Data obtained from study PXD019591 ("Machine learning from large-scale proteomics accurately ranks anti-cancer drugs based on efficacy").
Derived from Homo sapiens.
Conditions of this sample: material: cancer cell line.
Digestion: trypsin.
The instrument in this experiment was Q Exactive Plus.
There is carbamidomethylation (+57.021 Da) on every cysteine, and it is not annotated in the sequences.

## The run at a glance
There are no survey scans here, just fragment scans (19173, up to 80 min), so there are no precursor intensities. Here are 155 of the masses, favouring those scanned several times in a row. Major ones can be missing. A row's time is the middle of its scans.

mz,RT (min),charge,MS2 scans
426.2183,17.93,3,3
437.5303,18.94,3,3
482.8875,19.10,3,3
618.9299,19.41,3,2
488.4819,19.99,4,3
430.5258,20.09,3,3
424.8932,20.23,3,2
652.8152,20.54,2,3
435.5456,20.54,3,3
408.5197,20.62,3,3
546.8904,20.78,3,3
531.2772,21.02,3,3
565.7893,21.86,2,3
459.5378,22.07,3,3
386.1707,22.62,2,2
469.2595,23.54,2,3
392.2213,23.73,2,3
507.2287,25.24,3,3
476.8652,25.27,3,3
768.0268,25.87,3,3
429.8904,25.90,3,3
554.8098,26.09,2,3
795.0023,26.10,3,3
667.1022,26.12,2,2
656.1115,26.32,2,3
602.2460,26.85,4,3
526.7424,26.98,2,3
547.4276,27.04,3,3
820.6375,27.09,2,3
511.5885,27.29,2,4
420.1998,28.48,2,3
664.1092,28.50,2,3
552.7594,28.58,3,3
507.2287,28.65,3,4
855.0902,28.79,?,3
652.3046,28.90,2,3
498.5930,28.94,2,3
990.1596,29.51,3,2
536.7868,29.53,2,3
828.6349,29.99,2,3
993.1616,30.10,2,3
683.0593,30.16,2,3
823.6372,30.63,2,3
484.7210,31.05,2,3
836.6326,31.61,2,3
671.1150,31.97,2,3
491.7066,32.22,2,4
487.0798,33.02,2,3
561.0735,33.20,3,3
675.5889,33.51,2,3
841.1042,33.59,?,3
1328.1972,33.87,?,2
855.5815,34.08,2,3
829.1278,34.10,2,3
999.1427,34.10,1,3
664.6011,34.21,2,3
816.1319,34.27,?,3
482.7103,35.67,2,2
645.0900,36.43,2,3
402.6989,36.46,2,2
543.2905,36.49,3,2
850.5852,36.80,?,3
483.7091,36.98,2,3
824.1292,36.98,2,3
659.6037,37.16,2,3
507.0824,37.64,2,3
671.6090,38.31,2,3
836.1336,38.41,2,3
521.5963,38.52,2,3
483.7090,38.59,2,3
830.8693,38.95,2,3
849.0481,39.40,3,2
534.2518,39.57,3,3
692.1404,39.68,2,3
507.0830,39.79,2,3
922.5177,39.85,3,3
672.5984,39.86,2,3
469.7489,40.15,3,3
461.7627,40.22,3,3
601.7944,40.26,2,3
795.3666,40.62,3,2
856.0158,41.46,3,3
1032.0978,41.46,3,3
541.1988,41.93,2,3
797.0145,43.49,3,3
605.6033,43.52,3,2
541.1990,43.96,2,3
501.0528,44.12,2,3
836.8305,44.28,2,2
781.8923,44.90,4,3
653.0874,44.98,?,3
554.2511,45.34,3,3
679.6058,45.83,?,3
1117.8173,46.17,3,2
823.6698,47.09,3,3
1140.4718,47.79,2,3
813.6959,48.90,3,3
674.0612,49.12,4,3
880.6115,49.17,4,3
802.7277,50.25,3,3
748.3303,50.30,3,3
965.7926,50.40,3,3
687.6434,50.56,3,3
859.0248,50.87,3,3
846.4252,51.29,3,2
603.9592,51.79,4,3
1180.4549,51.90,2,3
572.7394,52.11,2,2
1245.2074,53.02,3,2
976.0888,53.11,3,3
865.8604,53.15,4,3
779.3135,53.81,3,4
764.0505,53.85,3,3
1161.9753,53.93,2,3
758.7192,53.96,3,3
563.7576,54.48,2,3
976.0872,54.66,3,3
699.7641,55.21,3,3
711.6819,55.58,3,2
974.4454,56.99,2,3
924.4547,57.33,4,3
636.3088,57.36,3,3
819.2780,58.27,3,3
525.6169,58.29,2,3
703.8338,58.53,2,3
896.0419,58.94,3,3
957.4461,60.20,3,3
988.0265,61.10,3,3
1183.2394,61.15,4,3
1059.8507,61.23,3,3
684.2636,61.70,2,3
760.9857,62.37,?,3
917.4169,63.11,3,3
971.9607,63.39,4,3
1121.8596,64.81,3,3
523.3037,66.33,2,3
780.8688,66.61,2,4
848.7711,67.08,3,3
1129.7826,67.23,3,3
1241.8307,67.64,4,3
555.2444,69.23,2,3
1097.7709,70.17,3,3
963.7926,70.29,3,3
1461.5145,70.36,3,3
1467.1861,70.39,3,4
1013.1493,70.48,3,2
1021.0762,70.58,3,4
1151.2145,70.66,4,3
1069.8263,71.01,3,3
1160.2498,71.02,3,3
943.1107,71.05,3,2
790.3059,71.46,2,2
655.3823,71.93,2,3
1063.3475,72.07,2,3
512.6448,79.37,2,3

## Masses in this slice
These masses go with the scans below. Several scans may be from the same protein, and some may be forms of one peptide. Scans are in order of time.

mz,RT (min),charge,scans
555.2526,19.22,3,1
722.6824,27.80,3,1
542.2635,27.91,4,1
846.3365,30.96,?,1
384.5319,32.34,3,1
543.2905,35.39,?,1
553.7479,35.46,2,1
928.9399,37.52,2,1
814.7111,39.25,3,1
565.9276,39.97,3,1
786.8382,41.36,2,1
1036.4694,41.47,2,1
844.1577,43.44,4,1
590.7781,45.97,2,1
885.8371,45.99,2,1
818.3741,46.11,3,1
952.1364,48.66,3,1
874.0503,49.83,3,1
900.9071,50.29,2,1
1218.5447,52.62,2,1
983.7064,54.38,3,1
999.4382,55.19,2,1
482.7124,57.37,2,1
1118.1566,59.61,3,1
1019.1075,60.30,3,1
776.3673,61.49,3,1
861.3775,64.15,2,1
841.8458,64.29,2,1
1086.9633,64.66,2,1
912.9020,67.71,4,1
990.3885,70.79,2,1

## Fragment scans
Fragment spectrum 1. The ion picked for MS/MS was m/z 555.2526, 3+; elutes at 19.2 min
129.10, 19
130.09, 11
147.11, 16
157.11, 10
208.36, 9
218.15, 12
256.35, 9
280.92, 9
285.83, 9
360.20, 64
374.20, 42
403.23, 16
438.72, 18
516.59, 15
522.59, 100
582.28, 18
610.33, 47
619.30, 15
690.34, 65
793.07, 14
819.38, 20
Suggested sequence: RPLSS[+79.9663]SHEASEGQAK
Estimated confidence: 0.35
Close rivals: RPLSSS[+79.9663]HEASEGQAK [0.35]; RPLS[+79.9663]SSHEASEGQAK [0.30]
From: Phosphatase and actin regulator 4 (PHACTR4, Q8IZ21)
Ion assignments under the best match: 147.11 -> y1+, 218.15 -> y2+, 403.23 -> y4+, 619.30 -> y6+, 690.34 -> y7+, 819.38 -> y8+, 129.10 -> y1-H2O+, 130.09 -> y1-NH3+, 610.33 -> b6-H3PO4+, 374.20 -> b7-H3PO4++, 438.72 -> b8-H3PO4++, 582.28 -> b11-H3PO4++, 522.59 -> prec-H3PO4+++

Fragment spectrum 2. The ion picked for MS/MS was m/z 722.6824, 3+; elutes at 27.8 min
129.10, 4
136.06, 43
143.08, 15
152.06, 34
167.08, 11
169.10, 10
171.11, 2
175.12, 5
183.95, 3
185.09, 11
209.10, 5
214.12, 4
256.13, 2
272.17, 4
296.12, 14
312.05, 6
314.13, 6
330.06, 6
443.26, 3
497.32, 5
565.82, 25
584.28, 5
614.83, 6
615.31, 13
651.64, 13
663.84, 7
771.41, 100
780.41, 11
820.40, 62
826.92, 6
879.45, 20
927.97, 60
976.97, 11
Suggested sequence: AAAPSEPSEPSRPS[+79.9663]PQPKPR
Estimated confidence: 0.65
Close rivals: AAAPSEPSEPS[+79.9663]RPSPQPKPR [0.25]
From: Pleckstrin homology-like domain family A member 2 (PHLDA2, Q53GA4)
Ion assignments under the best match: 175.12 -> y1+, 272.17 -> y2+, 497.32 -> y4+, 615.31 -> y10++, 663.84 -> y11++, 820.40 -> y14++, 976.97 -> y17++, 651.64 -> y17+++, 143.08 -> b2+, 214.12 -> b3+, 771.41 -> y14-H3PO4++, 879.45 -> y16-H3PO4++, 927.97 -> y17-H3PO4++, 167.08 -> internal PS-H2O, 169.10 -> internal AP, 185.09 -> internal PS, 296.12 -> internal PSE-H2O, 314.13 -> internal PSE

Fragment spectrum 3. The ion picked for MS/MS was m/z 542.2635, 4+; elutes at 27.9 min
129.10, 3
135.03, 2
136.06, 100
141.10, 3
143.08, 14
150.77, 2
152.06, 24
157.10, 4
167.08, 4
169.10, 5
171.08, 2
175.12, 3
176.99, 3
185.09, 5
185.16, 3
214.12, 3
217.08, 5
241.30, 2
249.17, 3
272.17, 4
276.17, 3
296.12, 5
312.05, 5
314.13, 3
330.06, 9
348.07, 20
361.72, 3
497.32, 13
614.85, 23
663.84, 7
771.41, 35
Suggested sequence: AAAPSEPSEPSRPS[+79.9663]PQPKPR
Estimated confidence: 0.70
Close rivals: AAAPSEPSEPS[+79.9663]RPSPQPKPR [0.20]
From: Pleckstrin homology-like domain family A member 2 (PHLDA2, Q53GA4)
Ion assignments under the best match: 175.12 -> y1+, 272.17 -> y2+, 497.32 -> y4+, 249.17 -> y4++, 361.72 -> y6++, 663.84 -> y11++, 143.08 -> b2+, 214.12 -> b3+, 614.85 -> y11-H3PO4++, 771.41 -> y14-H3PO4++, 296.12 -> internal PSE-H2O, 314.13 -> internal PSE

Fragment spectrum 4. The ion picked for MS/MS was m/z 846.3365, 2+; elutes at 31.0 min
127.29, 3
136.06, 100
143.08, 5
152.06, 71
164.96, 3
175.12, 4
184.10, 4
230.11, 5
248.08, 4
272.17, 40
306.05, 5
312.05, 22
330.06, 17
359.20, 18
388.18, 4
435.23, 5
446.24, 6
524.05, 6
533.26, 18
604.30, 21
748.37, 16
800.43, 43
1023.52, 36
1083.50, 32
Suggested sequence: AASSSS[+79.9663]PGS[+79.9663]PVASSPSR
Estimated confidence: 0.70
Close rivals: AASSS[+79.9663]SPGS[+79.9663]PVASSPSR [0.15]; AASS[+79.9663]SSPGS[+79.9663]PVASSPSR [0.10]
From: Golgi-specific brefeldin A-resistance guanine nucleotide exchange factor 1 (GBF1, Q92538)
Ion assignments under the best match: 175.12 -> y1+, 359.20 -> y3+, 446.24 -> y4+, 533.26 -> y5+, 604.30 -> y6+, 800.43 -> y8+, 143.08 -> b2+, 230.11 -> b3+, 435.23 -> y9-H3PO4++, 1023.52 -> y11-H3PO4+

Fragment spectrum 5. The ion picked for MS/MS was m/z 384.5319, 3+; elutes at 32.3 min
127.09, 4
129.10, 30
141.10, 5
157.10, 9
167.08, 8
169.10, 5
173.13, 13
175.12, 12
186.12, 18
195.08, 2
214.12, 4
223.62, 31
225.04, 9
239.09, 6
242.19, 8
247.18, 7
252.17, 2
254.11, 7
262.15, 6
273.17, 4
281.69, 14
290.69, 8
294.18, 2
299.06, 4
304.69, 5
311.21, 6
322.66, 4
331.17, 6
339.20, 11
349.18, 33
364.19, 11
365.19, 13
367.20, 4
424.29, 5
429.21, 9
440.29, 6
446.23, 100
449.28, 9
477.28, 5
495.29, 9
Suggested sequence: LKLS[+79.9663]PSPSSR
Estimated confidence: 0.85
Close rivals: LKLSPS[+79.9663]PSSR [0.10]
From: Lamin-B2 (LMNB2, Q03252) (or a close relative)
Ion assignments under the best match: 175.12 -> y1+, 262.15 -> y2+, 349.18 -> y3+, 446.23 -> y4+, 223.62 -> y4++, 242.19 -> b2+, 331.17 -> y3-H2O+, 429.21 -> y4-NH3+, 424.29 -> b4-H3PO4+, 304.69 -> b6-H3PO4++

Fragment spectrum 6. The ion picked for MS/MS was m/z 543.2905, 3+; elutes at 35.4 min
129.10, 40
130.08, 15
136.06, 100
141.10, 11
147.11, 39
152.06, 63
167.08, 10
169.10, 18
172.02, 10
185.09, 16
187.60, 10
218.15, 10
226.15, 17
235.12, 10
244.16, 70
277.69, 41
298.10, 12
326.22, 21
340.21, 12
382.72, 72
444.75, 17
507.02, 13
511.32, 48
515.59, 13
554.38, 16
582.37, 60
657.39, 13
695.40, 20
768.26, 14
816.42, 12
Suggested sequence: KRPSLPSS[+79.9663]PSPGLPK
Estimated confidence: 0.80
Close rivals: KRPSLPS[+79.9663]SPSPGLPK [0.15]
From: Transforming growth factor beta-1-induced transcript 1 protein (TGFB1I1, O43294)
Ion assignments under the best match: 147.11 -> y1+, 244.16 -> y2+, 511.32 -> y5+, 695.40 -> y7+, 582.37 -> b5+, 340.21 -> b6++, 129.10 -> y1-H2O+, 130.08 -> y1-NH3+, 226.15 -> y2-H2O+, 382.72 -> y8-H3PO4++, 167.08 -> internal PS-H2O, 185.09 -> internal PS

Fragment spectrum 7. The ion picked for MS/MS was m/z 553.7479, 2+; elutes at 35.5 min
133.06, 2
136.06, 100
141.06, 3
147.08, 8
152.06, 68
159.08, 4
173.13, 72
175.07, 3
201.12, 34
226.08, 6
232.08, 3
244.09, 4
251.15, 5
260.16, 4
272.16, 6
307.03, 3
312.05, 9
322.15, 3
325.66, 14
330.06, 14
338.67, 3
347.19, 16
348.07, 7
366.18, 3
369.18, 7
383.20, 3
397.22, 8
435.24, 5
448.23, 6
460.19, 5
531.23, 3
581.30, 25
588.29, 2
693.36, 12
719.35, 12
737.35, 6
Suggested sequence: SLASS[+79.9663]PSHLQ
Estimated confidence: 0.95
Close rivals: SLAS[+79.9663]SPSHLQ [0.05]
From: Zinc finger protein basonuclin-1 (BNC1, Q01954)
Ion assignments under the best match: 147.08 -> y1+, 260.16 -> y2+, 397.22 -> y3+, 581.30 -> y5+, 201.12 -> b2+, 272.16 -> b3+, 325.66 -> y6-H3PO4++, 737.35 -> y7-H3PO4+, 369.18 -> y7-H3PO4++, 173.13 -> a2+, 322.15 -> internal PSH, 435.24 -> internal PSHL

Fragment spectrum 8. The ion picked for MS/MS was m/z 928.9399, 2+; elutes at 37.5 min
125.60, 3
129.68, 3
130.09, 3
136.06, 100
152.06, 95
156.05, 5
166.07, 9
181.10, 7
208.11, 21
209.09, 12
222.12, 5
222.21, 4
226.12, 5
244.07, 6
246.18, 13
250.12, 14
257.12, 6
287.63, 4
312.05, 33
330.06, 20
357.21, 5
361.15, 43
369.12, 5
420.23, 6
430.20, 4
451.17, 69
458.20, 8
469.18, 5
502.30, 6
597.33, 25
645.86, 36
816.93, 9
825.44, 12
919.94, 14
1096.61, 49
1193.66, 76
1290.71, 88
Suggested sequence: QPCT[+79.9663]PPPQLQQQQVK
Estimated confidence: 0.90
From: Cornifin-B (SPRR1B, P22528)
Ion assignments: 246.18 -> y2+, 502.30 -> y4+, 1096.61 -> y9+, 1193.66 -> y10+, 597.33 -> y10++, 1290.71 -> y11+, 645.86 -> y11++, 226.12 -> b2+, 130.09 -> y1-NH3+, 357.21 -> y3-NH3+, 208.11 -> b2-H2O+, 209.09 -> b2-NH3+, 369.12 -> b3-NH3+, 469.18 -> b4-H3PO4+, 919.94 -> prec-H2O++, 257.12 -> internal QQ, 420.23 -> internal PPPQ

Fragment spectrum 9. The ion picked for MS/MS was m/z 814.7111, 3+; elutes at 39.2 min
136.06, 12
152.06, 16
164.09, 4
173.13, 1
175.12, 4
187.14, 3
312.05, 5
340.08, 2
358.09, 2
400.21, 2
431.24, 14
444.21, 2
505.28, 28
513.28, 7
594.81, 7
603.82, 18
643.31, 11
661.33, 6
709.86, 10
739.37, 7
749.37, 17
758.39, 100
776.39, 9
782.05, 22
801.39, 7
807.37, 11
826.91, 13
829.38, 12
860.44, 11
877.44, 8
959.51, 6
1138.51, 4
Suggested sequence: VTQDFTHPPDQS[+79.9663]PLRPDAANR
Estimated confidence: 0.99
From: TBC1 domain family member 2A (TBC1D2, Q9BYX2)
Ion assignments: 175.12 -> y1+, 431.24 -> y4+, 643.31 -> y6+, 400.21 -> y7++, 505.28 -> y9++, 807.37 -> y14++, 444.21 -> b4+, 829.38 -> b7+, 1138.51 -> b10+, 603.82 -> y11-H3PO4++, 661.33 -> y12-H3PO4++, 709.86 -> y13-H3PO4++, 758.39 -> y14-H3PO4++, 826.91 -> y15-H3PO4++, 877.44 -> y16-H3PO4++, 173.13 -> a2+, 801.39 -> a7+, 782.05 -> prec-H3PO4+++

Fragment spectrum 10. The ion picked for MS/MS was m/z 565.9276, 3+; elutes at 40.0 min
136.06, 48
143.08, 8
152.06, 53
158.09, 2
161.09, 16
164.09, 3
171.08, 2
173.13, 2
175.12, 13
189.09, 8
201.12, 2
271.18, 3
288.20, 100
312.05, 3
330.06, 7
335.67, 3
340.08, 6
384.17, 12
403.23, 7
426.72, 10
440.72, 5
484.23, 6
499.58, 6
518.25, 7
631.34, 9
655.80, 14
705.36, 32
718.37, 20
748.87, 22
Suggested sequence: TSTDRHS[+79.9663]LSLDDIR
Estimated confidence: 0.60
Close rivals: TST[+79.9663]DRHSLSLDDIR [0.40]
From: FERM domain-containing protein 6 (FRMD6, Q96NE9)
Ion assignments under the best match: 175.12 -> y1+, 288.20 -> y2+, 403.23 -> y3+, 518.25 -> y4+, 631.34 -> y5+, 718.37 -> y6+, 189.09 -> b2+, 158.09 -> y1-NH3+, 271.18 -> y2-NH3+, 705.36 -> y12-H3PO4++, 748.87 -> y13-H3PO4++, 171.08 -> b2-H2O+, 384.17 -> b7-H3PO4++, 440.72 -> b8-H3PO4++, 484.23 -> b9-H3PO4++, 655.80 -> b12-H3PO4++, 161.09 -> a2+, 173.13 -> internal LS-CO, 201.12 -> internal LS

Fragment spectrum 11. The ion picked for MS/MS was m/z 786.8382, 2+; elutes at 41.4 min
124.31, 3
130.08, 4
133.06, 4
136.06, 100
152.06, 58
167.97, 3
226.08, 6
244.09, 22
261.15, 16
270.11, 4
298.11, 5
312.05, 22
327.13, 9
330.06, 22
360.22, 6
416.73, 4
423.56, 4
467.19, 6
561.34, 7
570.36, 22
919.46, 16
Suggested sequence: DQT[+79.9663]ASAPAT[+79.9663]PLVNK
Estimated confidence: 0.45
Close rivals: DQTAS[+79.9663]APAT[+79.9663]PLVNK [0.45]
From: Cordon-bleu protein-like 1 (COBLL1, Q53SF7)
Ion assignments under the best match: 261.15 -> y2+, 360.22 -> y3+, 570.36 -> y5+, 919.46 -> y8+, 244.09 -> b2+, 130.08 -> y1-NH3+, 226.08 -> b2-H2O+, 327.13 -> b3-H3PO4+

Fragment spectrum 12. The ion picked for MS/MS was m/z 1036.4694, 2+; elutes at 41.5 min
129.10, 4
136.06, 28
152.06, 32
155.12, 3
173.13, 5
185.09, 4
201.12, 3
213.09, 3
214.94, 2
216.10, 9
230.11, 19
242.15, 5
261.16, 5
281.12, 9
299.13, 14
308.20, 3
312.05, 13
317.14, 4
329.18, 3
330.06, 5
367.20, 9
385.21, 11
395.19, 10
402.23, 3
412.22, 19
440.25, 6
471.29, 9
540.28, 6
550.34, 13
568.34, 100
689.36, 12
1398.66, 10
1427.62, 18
Suggested sequence: QTSIQSPSSYGNSS[+79.9663]PPLNK
Estimated confidence: 0.60
Close rivals: QTSIQSPSS[+79.9663]YGNSSPPLNK [0.10]; QTSIQSPSSYGNS[+79.9663]SPPLNK [0.10]; QTSIQSPS[+79.9663]SYGNSSPPLNK [0.05]
From: Tumor protein 63 (TP63, Q9H3D4)
Ion assignments under the best match: 261.16 -> y2+, 471.29 -> y4+, 568.34 -> y5+, 1427.62 -> y13+, 230.11 -> b2+, 317.14 -> b3+, 129.10 -> y1-H2O+, 213.09 -> b2-NH3+, 299.13 -> b3-H2O+, 412.22 -> b4-H2O+, 540.28 -> b5-H2O+, 173.13 -> internal SI-CO, 185.09 -> internal SP, 201.12 -> internal SI, 216.10 -> internal QS, 242.15 -> internal IQ, 308.20 -> internal PPL, 329.18 -> internal SIQ

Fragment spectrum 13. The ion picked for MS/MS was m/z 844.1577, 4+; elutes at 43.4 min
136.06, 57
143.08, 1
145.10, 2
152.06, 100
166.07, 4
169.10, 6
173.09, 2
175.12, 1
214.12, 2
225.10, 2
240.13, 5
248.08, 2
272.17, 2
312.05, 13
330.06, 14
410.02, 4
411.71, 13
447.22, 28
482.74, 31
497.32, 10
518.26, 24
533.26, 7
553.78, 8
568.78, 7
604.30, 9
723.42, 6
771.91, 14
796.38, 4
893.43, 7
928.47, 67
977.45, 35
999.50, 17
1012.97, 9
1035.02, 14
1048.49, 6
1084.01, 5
Suggested sequence: TAPAAPAEDAVAAAAAAPS[+79.9663]EPSEPSRPSPQ[+0.9840]PKPR
Estimated confidence: 0.65
From: Pleckstrin homology-like domain family A member 2 (PHLDA2, Q53GA4), if the peptide is right
Ion assignments: 175.12 -> y1+, 272.17 -> y2+, 497.32 -> y4+, 723.42 -> y6+, 977.45 -> y17++, 1012.97 -> y18++, 1048.49 -> y19++, 1084.01 -> y20++, 173.09 -> b2+, 771.91 -> y14-H2O++, 928.47 -> y17-H3PO4++, 999.50 -> y19-H3PO4++, 1035.02 -> y20-H3PO4++, 145.10 -> a2+, 214.12 -> internal AAA, 240.13 -> internal APA

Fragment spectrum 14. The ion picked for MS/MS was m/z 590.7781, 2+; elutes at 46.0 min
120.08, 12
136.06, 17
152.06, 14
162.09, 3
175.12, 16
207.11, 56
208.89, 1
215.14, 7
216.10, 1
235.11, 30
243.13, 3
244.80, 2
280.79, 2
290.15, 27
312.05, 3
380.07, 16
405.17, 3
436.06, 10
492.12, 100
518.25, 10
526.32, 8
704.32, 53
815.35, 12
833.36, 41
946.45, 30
Suggested sequence: SFIEGELDDR
Estimated confidence: 0.99
From: Desmoglein-2 (DSG2, Q14126)
Ion assignments: 175.12 -> y1+, 290.15 -> y2+, 405.17 -> y3+, 518.25 -> y4+, 704.32 -> y6+, 833.36 -> y7+, 946.45 -> y8+, 235.11 -> b2+, 815.35 -> y7-H2O+, 207.11 -> a2+, 215.14 -> internal IE-CO, 243.13 -> internal IE, 120.08 -> F immonium

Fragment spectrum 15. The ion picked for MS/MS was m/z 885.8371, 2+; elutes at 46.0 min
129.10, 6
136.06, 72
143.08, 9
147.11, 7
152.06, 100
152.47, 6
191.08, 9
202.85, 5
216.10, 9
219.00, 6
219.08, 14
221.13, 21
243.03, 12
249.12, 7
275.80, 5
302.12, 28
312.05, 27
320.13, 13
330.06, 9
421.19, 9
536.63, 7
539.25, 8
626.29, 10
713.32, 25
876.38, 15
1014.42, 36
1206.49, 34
Suggested sequence: SMTFSS[+79.9663]SSYSSSGYGR
Estimated confidence: 0.35
Close rivals: SMTFSSS[+79.9663]SYSSSGYGR [0.25]; SMTFSSSS[+79.9663]YSSSGYGR [0.15]; SMTFS[+79.9663]SSSYSSSGYGR [0.15]
From: Plectin (PLEC, Q15149)
Ion assignments under the best match: 539.25 -> y5+, 626.29 -> y6+, 713.32 -> y7+, 876.38 -> y8+, 219.08 -> b2+, 320.13 -> b3+, 1206.49 -> y12-H3PO4+, 302.12 -> b3-H2O+, 191.08 -> a2+

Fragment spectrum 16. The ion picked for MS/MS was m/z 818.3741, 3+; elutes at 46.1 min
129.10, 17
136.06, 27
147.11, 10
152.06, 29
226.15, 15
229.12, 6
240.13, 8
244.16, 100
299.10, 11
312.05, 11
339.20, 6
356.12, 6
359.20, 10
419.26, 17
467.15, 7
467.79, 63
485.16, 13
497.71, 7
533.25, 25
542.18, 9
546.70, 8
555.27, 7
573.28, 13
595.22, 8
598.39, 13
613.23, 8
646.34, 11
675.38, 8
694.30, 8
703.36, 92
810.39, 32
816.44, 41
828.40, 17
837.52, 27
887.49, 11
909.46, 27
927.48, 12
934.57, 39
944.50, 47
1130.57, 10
Suggested sequence: QKEDVEVVGGS[+79.9663]DGEGAIGLSSDPK
Estimated confidence: 0.90
From: Anaphase-promoting complex subunit CDC26 (CDC26, Q8NHZ8)
Ion assignments: 147.11 -> y1+, 244.16 -> y2+, 533.25 -> y5+, 646.34 -> y6+, 703.36 -> y7+, 816.44 -> y8+, 887.49 -> y9+, 944.50 -> y10+, 1130.57 -> y12+, 828.40 -> b7+, 927.48 -> b8+, 129.10 -> y1-H2O+, 226.15 -> y2-H2O+, 240.13 -> b2-NH3+, 810.39 -> b7-H2O+, 909.46 -> b8-H2O+, 229.12 -> internal VE

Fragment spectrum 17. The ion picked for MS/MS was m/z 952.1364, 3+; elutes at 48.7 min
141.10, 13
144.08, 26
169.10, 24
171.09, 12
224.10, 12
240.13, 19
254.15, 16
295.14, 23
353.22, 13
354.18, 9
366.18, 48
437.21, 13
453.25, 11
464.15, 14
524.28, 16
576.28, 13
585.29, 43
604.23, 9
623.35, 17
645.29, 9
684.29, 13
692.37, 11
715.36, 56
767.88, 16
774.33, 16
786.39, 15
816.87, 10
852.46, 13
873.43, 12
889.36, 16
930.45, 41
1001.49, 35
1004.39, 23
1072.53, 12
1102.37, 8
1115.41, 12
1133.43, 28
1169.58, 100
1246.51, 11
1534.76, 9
Suggested sequence: LASVPAGGAVAVSAAPGS[+79.9663]AAPAAGSAPAAAEEK
Estimated confidence: 0.90
From: Large ribosomal subunit protein P2 (RPLP2, P05387)
Ion assignments: 715.36 -> y7+, 786.39 -> y8+, 873.43 -> y9+, 930.45 -> y10+, 1001.49 -> y11+, 1072.53 -> y12+, 1169.58 -> y13+, 585.29 -> y13++, 816.87 -> y18++, 1534.76 -> y18-H3PO4+, 767.88 -> y18-H3PO4++, 254.15 -> b3-H2O+, 353.22 -> b4-H2O+, 141.10 -> internal PA-CO, 169.10 -> internal PA, 240.13 -> internal AAP, 354.18 -> internal PAGGA, 453.25 -> internal PAGGAV, 464.15 -> internal PGS[+79.9663]AA

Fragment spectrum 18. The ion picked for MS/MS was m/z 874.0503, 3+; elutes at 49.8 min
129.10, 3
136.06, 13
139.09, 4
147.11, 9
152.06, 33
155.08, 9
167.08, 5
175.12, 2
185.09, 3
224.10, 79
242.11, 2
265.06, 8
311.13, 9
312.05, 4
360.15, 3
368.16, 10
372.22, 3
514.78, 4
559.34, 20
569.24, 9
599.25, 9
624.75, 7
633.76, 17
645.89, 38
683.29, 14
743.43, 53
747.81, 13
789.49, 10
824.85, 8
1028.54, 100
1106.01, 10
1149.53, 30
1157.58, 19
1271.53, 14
Suggested sequence: S[+79.9663]PGSGSQSSGWHEVEPGMPSPTTLK
Estimated confidence: 0.55
Close rivals: SPGS[+79.9663]GSQSSGWHEVEPGMPSPTTLK [0.15]; SPGSGSQS[+79.9663]SGWHEVEPGMPSPTTLK [0.10]; SPGSGSQSS[+79.9663]GWHEVEPGMPSPTTLK [0.10]
From: Nuclear factor 1 A-type (NFIA, Q12857)
Ion assignments under the best match: 147.11 -> y1+, 559.34 -> y5+, 743.43 -> y7+, 372.22 -> y7++, 1028.54 -> y10+, 514.78 -> y10++, 1157.58 -> y11+, 265.06 -> b2+, 129.10 -> y1-H2O+, 167.08 -> b2-H3PO4+, 224.10 -> b3-H3PO4+, 311.13 -> b4-H3PO4+, 368.16 -> b5-H3PO4+, 569.24 -> b12-H3PO4++, 633.76 -> b13-H3PO4++, 683.29 -> b14-H3PO4++, 747.81 -> b15-H3PO4++, 824.85 -> b17-H3PO4++, 155.08 -> internal PG, 185.09 -> internal PS, 242.11 -> internal PGS, 360.15 -> internal SGSQ

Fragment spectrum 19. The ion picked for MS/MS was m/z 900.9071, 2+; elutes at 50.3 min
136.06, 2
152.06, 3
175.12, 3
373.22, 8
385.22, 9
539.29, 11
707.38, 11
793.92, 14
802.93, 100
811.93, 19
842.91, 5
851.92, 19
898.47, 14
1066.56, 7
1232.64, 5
Suggested sequence: RIDFTPVS[+79.9663]PAPS[+79.9663]PTR
Estimated confidence: 0.70
Close rivals: RIDFT[+79.9663]PVSPAPS[+79.9663]PTR [0.20]
From: PABIR family member 2 (PABIR2, Q7Z309)
Ion assignments under the best match: 175.12 -> y1+, 373.22 -> y3+, 385.22 -> b3+, 539.29 -> y5-H3PO4+, 707.38 -> y7-H3PO4+, 898.47 -> b8-H3PO4+, 1066.56 -> b10-H3PO4+, 851.92 -> prec-H3PO4++

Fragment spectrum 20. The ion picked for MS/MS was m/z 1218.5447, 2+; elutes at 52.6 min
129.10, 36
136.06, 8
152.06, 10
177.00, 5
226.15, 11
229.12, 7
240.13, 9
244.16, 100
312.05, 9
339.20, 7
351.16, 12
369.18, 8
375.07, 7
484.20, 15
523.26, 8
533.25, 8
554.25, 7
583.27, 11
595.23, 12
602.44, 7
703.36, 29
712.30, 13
Relative to scan 16, the neutral mass is about 17.03 Da lighter. The peaks in common include that scan's y2+, y5+ and y7+.
Suggested sequence: [-17.0265]-QKEDVEVVGGS[+79.9663]DGEGAIGLSSDPK
Estimated confidence: 0.90
From: Anaphase-promoting complex subunit CDC26 (CDC26, Q8NHZ8)
Ion assignments: 244.16 -> y2+, 533.25 -> y5+, 703.36 -> y7+, 240.13 -> b2+, 369.18 -> b3+, 484.20 -> b4+, 583.27 -> b5+, 129.10 -> y1-H2O+, 226.15 -> y2-H2O+, 351.16 -> b3-H2O+, 229.12 -> internal VE

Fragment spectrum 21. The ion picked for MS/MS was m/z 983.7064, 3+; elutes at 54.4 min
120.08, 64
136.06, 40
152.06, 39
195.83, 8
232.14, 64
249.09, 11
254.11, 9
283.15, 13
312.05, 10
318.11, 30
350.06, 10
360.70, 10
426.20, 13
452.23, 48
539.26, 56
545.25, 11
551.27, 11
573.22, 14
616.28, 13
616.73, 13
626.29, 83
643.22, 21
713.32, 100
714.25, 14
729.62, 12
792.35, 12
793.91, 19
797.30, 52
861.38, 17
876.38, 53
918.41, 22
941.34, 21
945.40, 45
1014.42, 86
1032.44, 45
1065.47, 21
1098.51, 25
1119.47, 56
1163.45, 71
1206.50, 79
Suggested sequence: RGS[+79.9663]FDATGSGFSM[+15.9949]TFSSSS[+79.9663]YSSSGYGR
Estimated confidence: 0.90
Close rivals: RGS[+79.9663]FDATGSGFSM[+15.9949]TFSSS[+79.9663]SYSSSGYGR [0.05]
From: Plectin (PLEC, Q15149)
Ion assignments under the best match: 232.14 -> y2+, 452.23 -> y4+, 539.26 -> y5+, 626.29 -> y6+, 713.32 -> y7+, 876.38 -> y8+, 643.22 -> b5+, 714.25 -> b6+, 1163.45 -> b11+, 945.40 -> y9-H3PO4+, 1032.44 -> y10-H3PO4+, 1119.47 -> y11-H3PO4+, 1206.50 -> y12-H3PO4+, 283.15 -> b3-H3PO4+, 545.25 -> b5-H3PO4+, 616.28 -> b6-H3PO4+, 797.30 -> b7-H2O+, 861.38 -> b9-H3PO4+, 941.34 -> b9-H2O+, 918.41 -> b10-H3PO4+, 1065.47 -> b11-H3PO4+, 573.22 -> b11-H2O++, 616.73 -> b12-H2O++, 249.09 -> internal M[+15.9949]T, 120.08 -> F immonium

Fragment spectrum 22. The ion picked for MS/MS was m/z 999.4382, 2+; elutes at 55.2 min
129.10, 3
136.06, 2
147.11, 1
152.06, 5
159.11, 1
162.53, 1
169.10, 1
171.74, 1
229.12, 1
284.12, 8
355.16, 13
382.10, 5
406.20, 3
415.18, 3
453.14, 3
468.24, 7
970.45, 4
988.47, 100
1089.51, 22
Suggested sequence: S[+79.9663]VDALDDLTPPSTAESGSR
Estimated confidence: 0.90
From: Lipolysis-stimulated lipoprotein receptor (LSR, Q86X29)
Ion assignments: 406.20 -> y4+, 988.47 -> y10+, 1089.51 -> y11+, 382.10 -> b3+, 453.14 -> b4+, 970.45 -> y10-H2O+, 169.10 -> b2-H3PO4+, 284.12 -> b3-H3PO4+, 355.16 -> b4-H3PO4+, 468.24 -> b5-H3PO4+, 229.12 -> internal LD, 415.18 -> internal DALD

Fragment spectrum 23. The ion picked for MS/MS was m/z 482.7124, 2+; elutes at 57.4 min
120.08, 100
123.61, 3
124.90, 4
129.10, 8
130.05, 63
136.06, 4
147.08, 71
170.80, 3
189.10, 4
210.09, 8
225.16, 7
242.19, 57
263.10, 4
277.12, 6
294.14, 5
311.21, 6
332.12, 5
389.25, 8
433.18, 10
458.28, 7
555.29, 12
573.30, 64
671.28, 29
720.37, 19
Suggested sequence: KLS[+79.9663]FDFQ
Estimated confidence: 0.99
From: Tryptophan--tRNA ligase, cytoplasmic (WARS1, P23381)
Ion assignments: 147.08 -> y1+, 294.14 -> y2+, 242.19 -> b2+, 671.28 -> b5+, 130.05 -> y1-NH3+, 277.12 -> y2-NH3+, 225.16 -> b2-NH3+, 311.21 -> b3-H3PO4+, 458.28 -> b4-H3PO4+, 573.30 -> b5-H3PO4+, 720.37 -> b6-H3PO4+, 263.10 -> internal FD, 120.08 -> F immonium

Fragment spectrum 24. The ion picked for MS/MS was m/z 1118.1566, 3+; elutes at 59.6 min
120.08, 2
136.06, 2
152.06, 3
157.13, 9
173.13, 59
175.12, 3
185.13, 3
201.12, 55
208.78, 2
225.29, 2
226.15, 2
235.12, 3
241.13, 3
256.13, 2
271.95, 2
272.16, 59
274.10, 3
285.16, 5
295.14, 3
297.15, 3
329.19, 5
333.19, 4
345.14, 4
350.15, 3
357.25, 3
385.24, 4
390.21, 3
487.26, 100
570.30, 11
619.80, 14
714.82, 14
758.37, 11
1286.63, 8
Suggested sequence: TVAISDAAQLPHDYCTT[+79.9663]PGGTLFSTT[+79.9663]PGGTR
Estimated confidence: 0.25
Close rivals: TVAIS[+79.9663]DAAQLPHDYCTTPGGTLFSTT[+79.9663]PGGTR [0.20]; TVAISDAAQLPHDYCT[+79.9663]TPGGTLFSTT[+79.9663]PGGTR [0.10]; TVAISDAAQLPHDYCTT[+79.9663]PGGTLFS[+79.9663]TTPGGTR [0.10]
From: Eukaryotic translation initiation factor 4E-binding protein 2 (EIF4EBP2, Q13542), if the peptide is right
Ion assignments under the best match: 175.12 -> y1+, 333.19 -> y3+, 390.21 -> y4+, 487.26 -> y5+, 714.82 -> y14++, 201.12 -> b2+, 272.16 -> b3+, 385.24 -> b4+, 758.37 -> y8-H3PO4+, 173.13 -> a2+, 357.25 -> a4+, 157.13 -> internal AI-CO, 185.13 -> internal AI, 235.12 -> internal PH, 274.10 -> internal SDA, 345.14 -> internal SDAA, 350.15 -> internal PHD, 120.08 -> F immonium

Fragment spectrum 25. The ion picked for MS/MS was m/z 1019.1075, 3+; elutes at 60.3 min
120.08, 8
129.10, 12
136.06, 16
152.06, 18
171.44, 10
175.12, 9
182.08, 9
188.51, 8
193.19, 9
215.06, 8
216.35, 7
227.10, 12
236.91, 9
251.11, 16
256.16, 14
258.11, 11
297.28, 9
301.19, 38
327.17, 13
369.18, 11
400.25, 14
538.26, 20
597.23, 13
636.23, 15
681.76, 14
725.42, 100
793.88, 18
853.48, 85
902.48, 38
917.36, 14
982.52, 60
Suggested sequence: TGS[+79.9663]VQT[+79.9663]PPDLESSEEVDAAEGAPEVVGPK
Estimated confidence: 0.40
Close rivals: T[+79.9663]GSVQT[+79.9663]PPDLESSEEVDAAEGAPEVVGPK [0.30]; TGS[+79.9663]VQTPPDLES[+79.9663]SEEVDAAEGAPEVVGPK [0.05]; TGS[+79.9663]VQTPPDLESS[+79.9663]EEVDAAEGAPEVVGPK [0.05]
From: Protein ITPRID2 (ITPRID2, P28290), if the peptide is right
Ion assignments under the best match: 301.19 -> y3+, 400.25 -> y4+, 725.42 -> y7+, 853.48 -> y9+, 982.52 -> y10+, 129.10 -> y1-H2O+, 327.17 -> b4-H3PO4+, 636.23 -> b6-H3PO4+, 227.10 -> internal PE, 256.16 -> internal VVG, 258.11 -> internal DAA

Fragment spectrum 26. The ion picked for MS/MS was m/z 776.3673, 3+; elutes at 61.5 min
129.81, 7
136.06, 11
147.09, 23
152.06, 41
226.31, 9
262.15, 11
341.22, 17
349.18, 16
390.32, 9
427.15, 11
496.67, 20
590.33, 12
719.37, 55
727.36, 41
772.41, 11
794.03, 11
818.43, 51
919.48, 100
Suggested sequence: NS[+79.9663]PNSGQSSALATLTVEQLSSR
Estimated confidence: 0.40
Close rivals: NSPNSGQSSALAT[+79.9663]LTVEQLSSR [0.15]; NSPNS[+79.9663]GQSSALATLTVEQLSSR [0.10]; NSPNSGQSS[+79.9663]ALATLTVEQLSSR [0.10]
From: Glucocorticoid-induced transcript 1 protein (GLCCI1, Q86VQ1), if the peptide is right
Ion assignments under the best match: 262.15 -> y2+, 349.18 -> y3+, 590.33 -> y5+, 719.37 -> y6+, 818.43 -> y7+, 919.48 -> y8+

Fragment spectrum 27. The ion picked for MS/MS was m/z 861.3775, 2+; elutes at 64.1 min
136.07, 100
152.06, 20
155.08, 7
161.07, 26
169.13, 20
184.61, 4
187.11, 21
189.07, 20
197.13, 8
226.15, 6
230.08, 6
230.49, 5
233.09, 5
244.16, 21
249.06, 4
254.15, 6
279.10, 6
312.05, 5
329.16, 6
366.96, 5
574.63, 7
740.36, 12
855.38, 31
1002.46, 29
Suggested sequence: GMYDGPVFDLTTT[+79.9663]PK
Estimated confidence: 0.65
Close rivals: GMYDGPVFDLTT[+79.9663]TPK [0.15]; GMYDGPVFDLT[+79.9663]TTPK [0.10]
From: Dihydropyrimidinase-related protein 3 (DPYSL3, Q14195)
Ion assignments under the best match: 244.16 -> y2+, 740.36 -> y6+, 855.38 -> y7+, 1002.46 -> y8+, 189.07 -> b2+, 226.15 -> y2-H2O+, 161.07 -> a2+, 155.08 -> internal GP, 169.13 -> internal PV-CO, 197.13 -> internal PV, 254.15 -> internal GPV, 279.10 -> internal YD, 136.07 -> Y immonium

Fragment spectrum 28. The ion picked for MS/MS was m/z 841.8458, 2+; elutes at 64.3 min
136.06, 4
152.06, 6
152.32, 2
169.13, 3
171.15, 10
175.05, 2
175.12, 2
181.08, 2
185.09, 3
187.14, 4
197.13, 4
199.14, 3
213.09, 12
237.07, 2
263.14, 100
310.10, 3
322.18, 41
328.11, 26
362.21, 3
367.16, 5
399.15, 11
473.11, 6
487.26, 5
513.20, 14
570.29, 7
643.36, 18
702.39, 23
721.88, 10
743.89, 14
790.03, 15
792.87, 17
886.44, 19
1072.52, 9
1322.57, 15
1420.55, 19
Suggested sequence: DPDANWDS[+79.9663]PSRVPF
Estimated confidence: 0.99
From: AF4/FMR2 family member 4 (AFF4, Q9UHB7)
Ion assignments: 263.14 -> y2+, 362.21 -> y3+, 702.39 -> y6+, 213.09 -> b2+, 328.11 -> b3+, 399.15 -> b4+, 513.20 -> b5+, 1420.55 -> b12+, 886.44 -> y8-H3PO4+, 1072.52 -> y9-H3PO4+, 310.10 -> b3-H2O+, 1322.57 -> b12-H3PO4+, 185.09 -> a2+, 169.13 -> internal VP-CO, 197.13 -> internal VP

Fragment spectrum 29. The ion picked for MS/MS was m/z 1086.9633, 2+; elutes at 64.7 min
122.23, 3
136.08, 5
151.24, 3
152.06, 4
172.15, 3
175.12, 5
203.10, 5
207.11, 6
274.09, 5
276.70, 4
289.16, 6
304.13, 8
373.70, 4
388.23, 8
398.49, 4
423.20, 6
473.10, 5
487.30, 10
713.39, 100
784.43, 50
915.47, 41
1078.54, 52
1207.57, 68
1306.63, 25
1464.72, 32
Suggested sequence: AYS[+79.9663]FCGTVEYMAPEVVNR
Estimated confidence: 0.95
From: Ribosomal protein S6 kinase alpha-1 (RPS6KA1, Q15418) (or a close relative)
Ion assignments: 175.12 -> y1+, 289.16 -> y2+, 388.23 -> y3+, 487.30 -> y4+, 713.39 -> y6+, 784.43 -> y7+, 915.47 -> y8+, 1078.54 -> y9+, 1207.57 -> y10+, 1306.63 -> y11+, 1464.72 -> y13+, 304.13 -> b3-H3PO4+, 207.11 -> a2+, 136.08 -> Y immonium

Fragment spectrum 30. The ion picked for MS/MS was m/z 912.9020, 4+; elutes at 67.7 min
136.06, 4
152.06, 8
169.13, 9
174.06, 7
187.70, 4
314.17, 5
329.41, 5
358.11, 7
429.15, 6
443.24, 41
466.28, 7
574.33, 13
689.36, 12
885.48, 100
Suggested sequence: TIRSAVEQHLFDVNNSGGQSSEDSESGTLSASS[+79.9663]AT
Estimated confidence: 0.05
Close rivals: TIRSAVEQHLFDVNNSGGQSSEDSESGTLSAS[+79.9663]SAT [0.05]; TIRSAVEQHLFDVNNSGGQSSEDSES[+79.9663]GTLSASSAT [0.05]; TIRSAVEQHLFDVNNSGGQSSEDS[+79.9663]ESGTLSASSAT [0.05]
From: Protein FAM13A (FAM13A, O94988), if the peptide is right
Ion assignments under the best match: 358.11 -> y3+, 885.48 -> b8+, 443.24 -> b8++

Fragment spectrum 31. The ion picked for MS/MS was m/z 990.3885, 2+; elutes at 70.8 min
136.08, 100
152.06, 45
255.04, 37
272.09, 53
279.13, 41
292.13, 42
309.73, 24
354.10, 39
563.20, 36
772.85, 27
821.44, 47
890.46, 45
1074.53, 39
Suggested sequence: S[+79.9663]SDYQFPSS[+79.9663]PFTDTLK
Estimated confidence: 0.55
Close rivals: SS[+79.9663]DYQFPSS[+79.9663]PFTDTLK [0.25]
From: Protein TASOR (TASOR, Q9UK61), if the peptide is right
Ion assignments under the best match: 821.44 -> y7+, 255.04 -> b2+, 890.46 -> y8-H3PO4+, 1074.53 -> y10-H3PO4+, 272.09 -> b3-H3PO4+, 563.20 -> b5-H3PO4+, 292.13 -> internal YQ, 136.08 -> Y immonium

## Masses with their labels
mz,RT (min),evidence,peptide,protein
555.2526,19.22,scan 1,RPLSS[+79.9663]SHEASEGQAK (site uncertain),PHACTR4
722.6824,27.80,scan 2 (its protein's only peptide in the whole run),AAAPSEPSEPSRPS[+79.9663]PQPKPR (site uncertain),PHLDA2 (rests on one peptide)
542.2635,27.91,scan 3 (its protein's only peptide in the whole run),AAAPSEPSEPSRPS[+79.9663]PQPKPR (site uncertain),PHLDA2 (rests on one peptide)
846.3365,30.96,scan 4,AASSSS[+79.9663]PGS[+79.9663]PVASSPSR (site uncertain),GBF1
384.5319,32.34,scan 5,LKLS[+79.9663]PSPSSR (site uncertain),LMNB2 (or a close relative)
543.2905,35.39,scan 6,KRPSLPSS[+79.9663]PSPGLPK (site uncertain),TGFB1I1
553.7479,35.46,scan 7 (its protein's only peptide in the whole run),SLASS[+79.9663]PSHLQ (site uncertain),BNC1 (rests on one peptide)
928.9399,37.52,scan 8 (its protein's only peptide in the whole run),QPCT[+79.9663]PPPQLQQQQVK,SPRR1B (rests on one peptide)
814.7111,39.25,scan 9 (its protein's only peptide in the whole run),VTQDFTHPPDQS[+79.9663]PLRPDAANR,TBC1D2 (rests on one peptide)
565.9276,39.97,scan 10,TSTDRHS[+79.9663]LSLDDIR (site uncertain),FRMD6
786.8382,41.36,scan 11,DQT[+79.9663]ASAPAT[+79.9663]PLVNK (site uncertain),COBLL1
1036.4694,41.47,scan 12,QTSIQSPSSYGNSS[+79.9663]PPLNK (site uncertain),TP63
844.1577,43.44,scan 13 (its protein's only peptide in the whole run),TAPAAPAEDAVAAAAAAPS[+79.9663]EPSEPSRPSPQ[+0.9840]PKPR (uncertain),"PHLDA2, if the peptide is right (rests on one peptide)"
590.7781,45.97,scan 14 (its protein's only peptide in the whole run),SFIEGELDDR,DSG2 (rests on one peptide)
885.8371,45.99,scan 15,SMTFSS[+79.9663]SSYSSSGYGR (site uncertain),PLEC
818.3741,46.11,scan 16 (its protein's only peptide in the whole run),QKEDVEVVGGS[+79.9663]DGEGAIGLSSDPK,CDC26 (rests on one peptide)
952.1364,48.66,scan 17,LASVPAGGAVAVSAAPGS[+79.9663]AAPAAGSAPAAAEEK,RPLP2
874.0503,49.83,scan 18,S[+79.9663]PGSGSQSSGWHEVEPGMPSPTTLK (site uncertain),NFIA
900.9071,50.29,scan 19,RIDFTPVS[+79.9663]PAPS[+79.9663]PTR (site uncertain),PABIR2
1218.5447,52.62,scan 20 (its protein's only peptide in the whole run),[-17.0265]-QKEDVEVVGGS[+79.9663]DGEGAIGLSSDPK,CDC26 (rests on one peptide)
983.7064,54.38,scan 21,RGS[+79.9663]FDATGSGFSM[+15.9949]TFSSSS[+79.9663]YSSSGYGR (site uncertain),PLEC
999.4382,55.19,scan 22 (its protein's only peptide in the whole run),S[+79.9663]VDALDDLTPPSTAESGSR,LSR (rests on one peptide)
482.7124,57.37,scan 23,KLS[+79.9663]FDFQ,WARS1
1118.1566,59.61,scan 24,TVAISDAAQLPHDYCTT[+79.9663]PGGTLFSTT[+79.9663]PGGTR (only a guess),"EIF4EBP2, if the peptide is right"
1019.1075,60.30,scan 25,TGS[+79.9663]VQT[+79.9663]PPDLESSEEVDAAEGAPEVVGPK (only a guess),"ITPRID2, if the peptide is right"
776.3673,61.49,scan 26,NS[+79.9663]PNSGQSSALATLTVEQLSSR (only a guess),"GLCCI1, if the peptide is right"
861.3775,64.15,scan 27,GMYDGPVFDLTTT[+79.9663]PK (site uncertain),DPYSL3
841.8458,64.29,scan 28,DPDANWDS[+79.9663]PSRVPF,AFF4
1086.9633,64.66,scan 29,AYS[+79.9663]FCGTVEYMAPEVVNR,RPS6KA1 (or a close relative)
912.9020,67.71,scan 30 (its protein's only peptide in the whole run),TIRSAVEQHLFDVNNSGGQSSEDSESGTLSASS[+79.9663]AT (only a guess),"FAM13A, if the peptide is right (rests on one peptide)"
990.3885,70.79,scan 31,S[+79.9663]SDYQFPSS[+79.9663]PFTDTLK (uncertain),"TASOR, if the peptide is right"

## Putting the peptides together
- Scans 15 and 21: 2 peptides of Plectin (PLEC, Q15149). These scans cover residues 4640-4666 of its 4684 residues.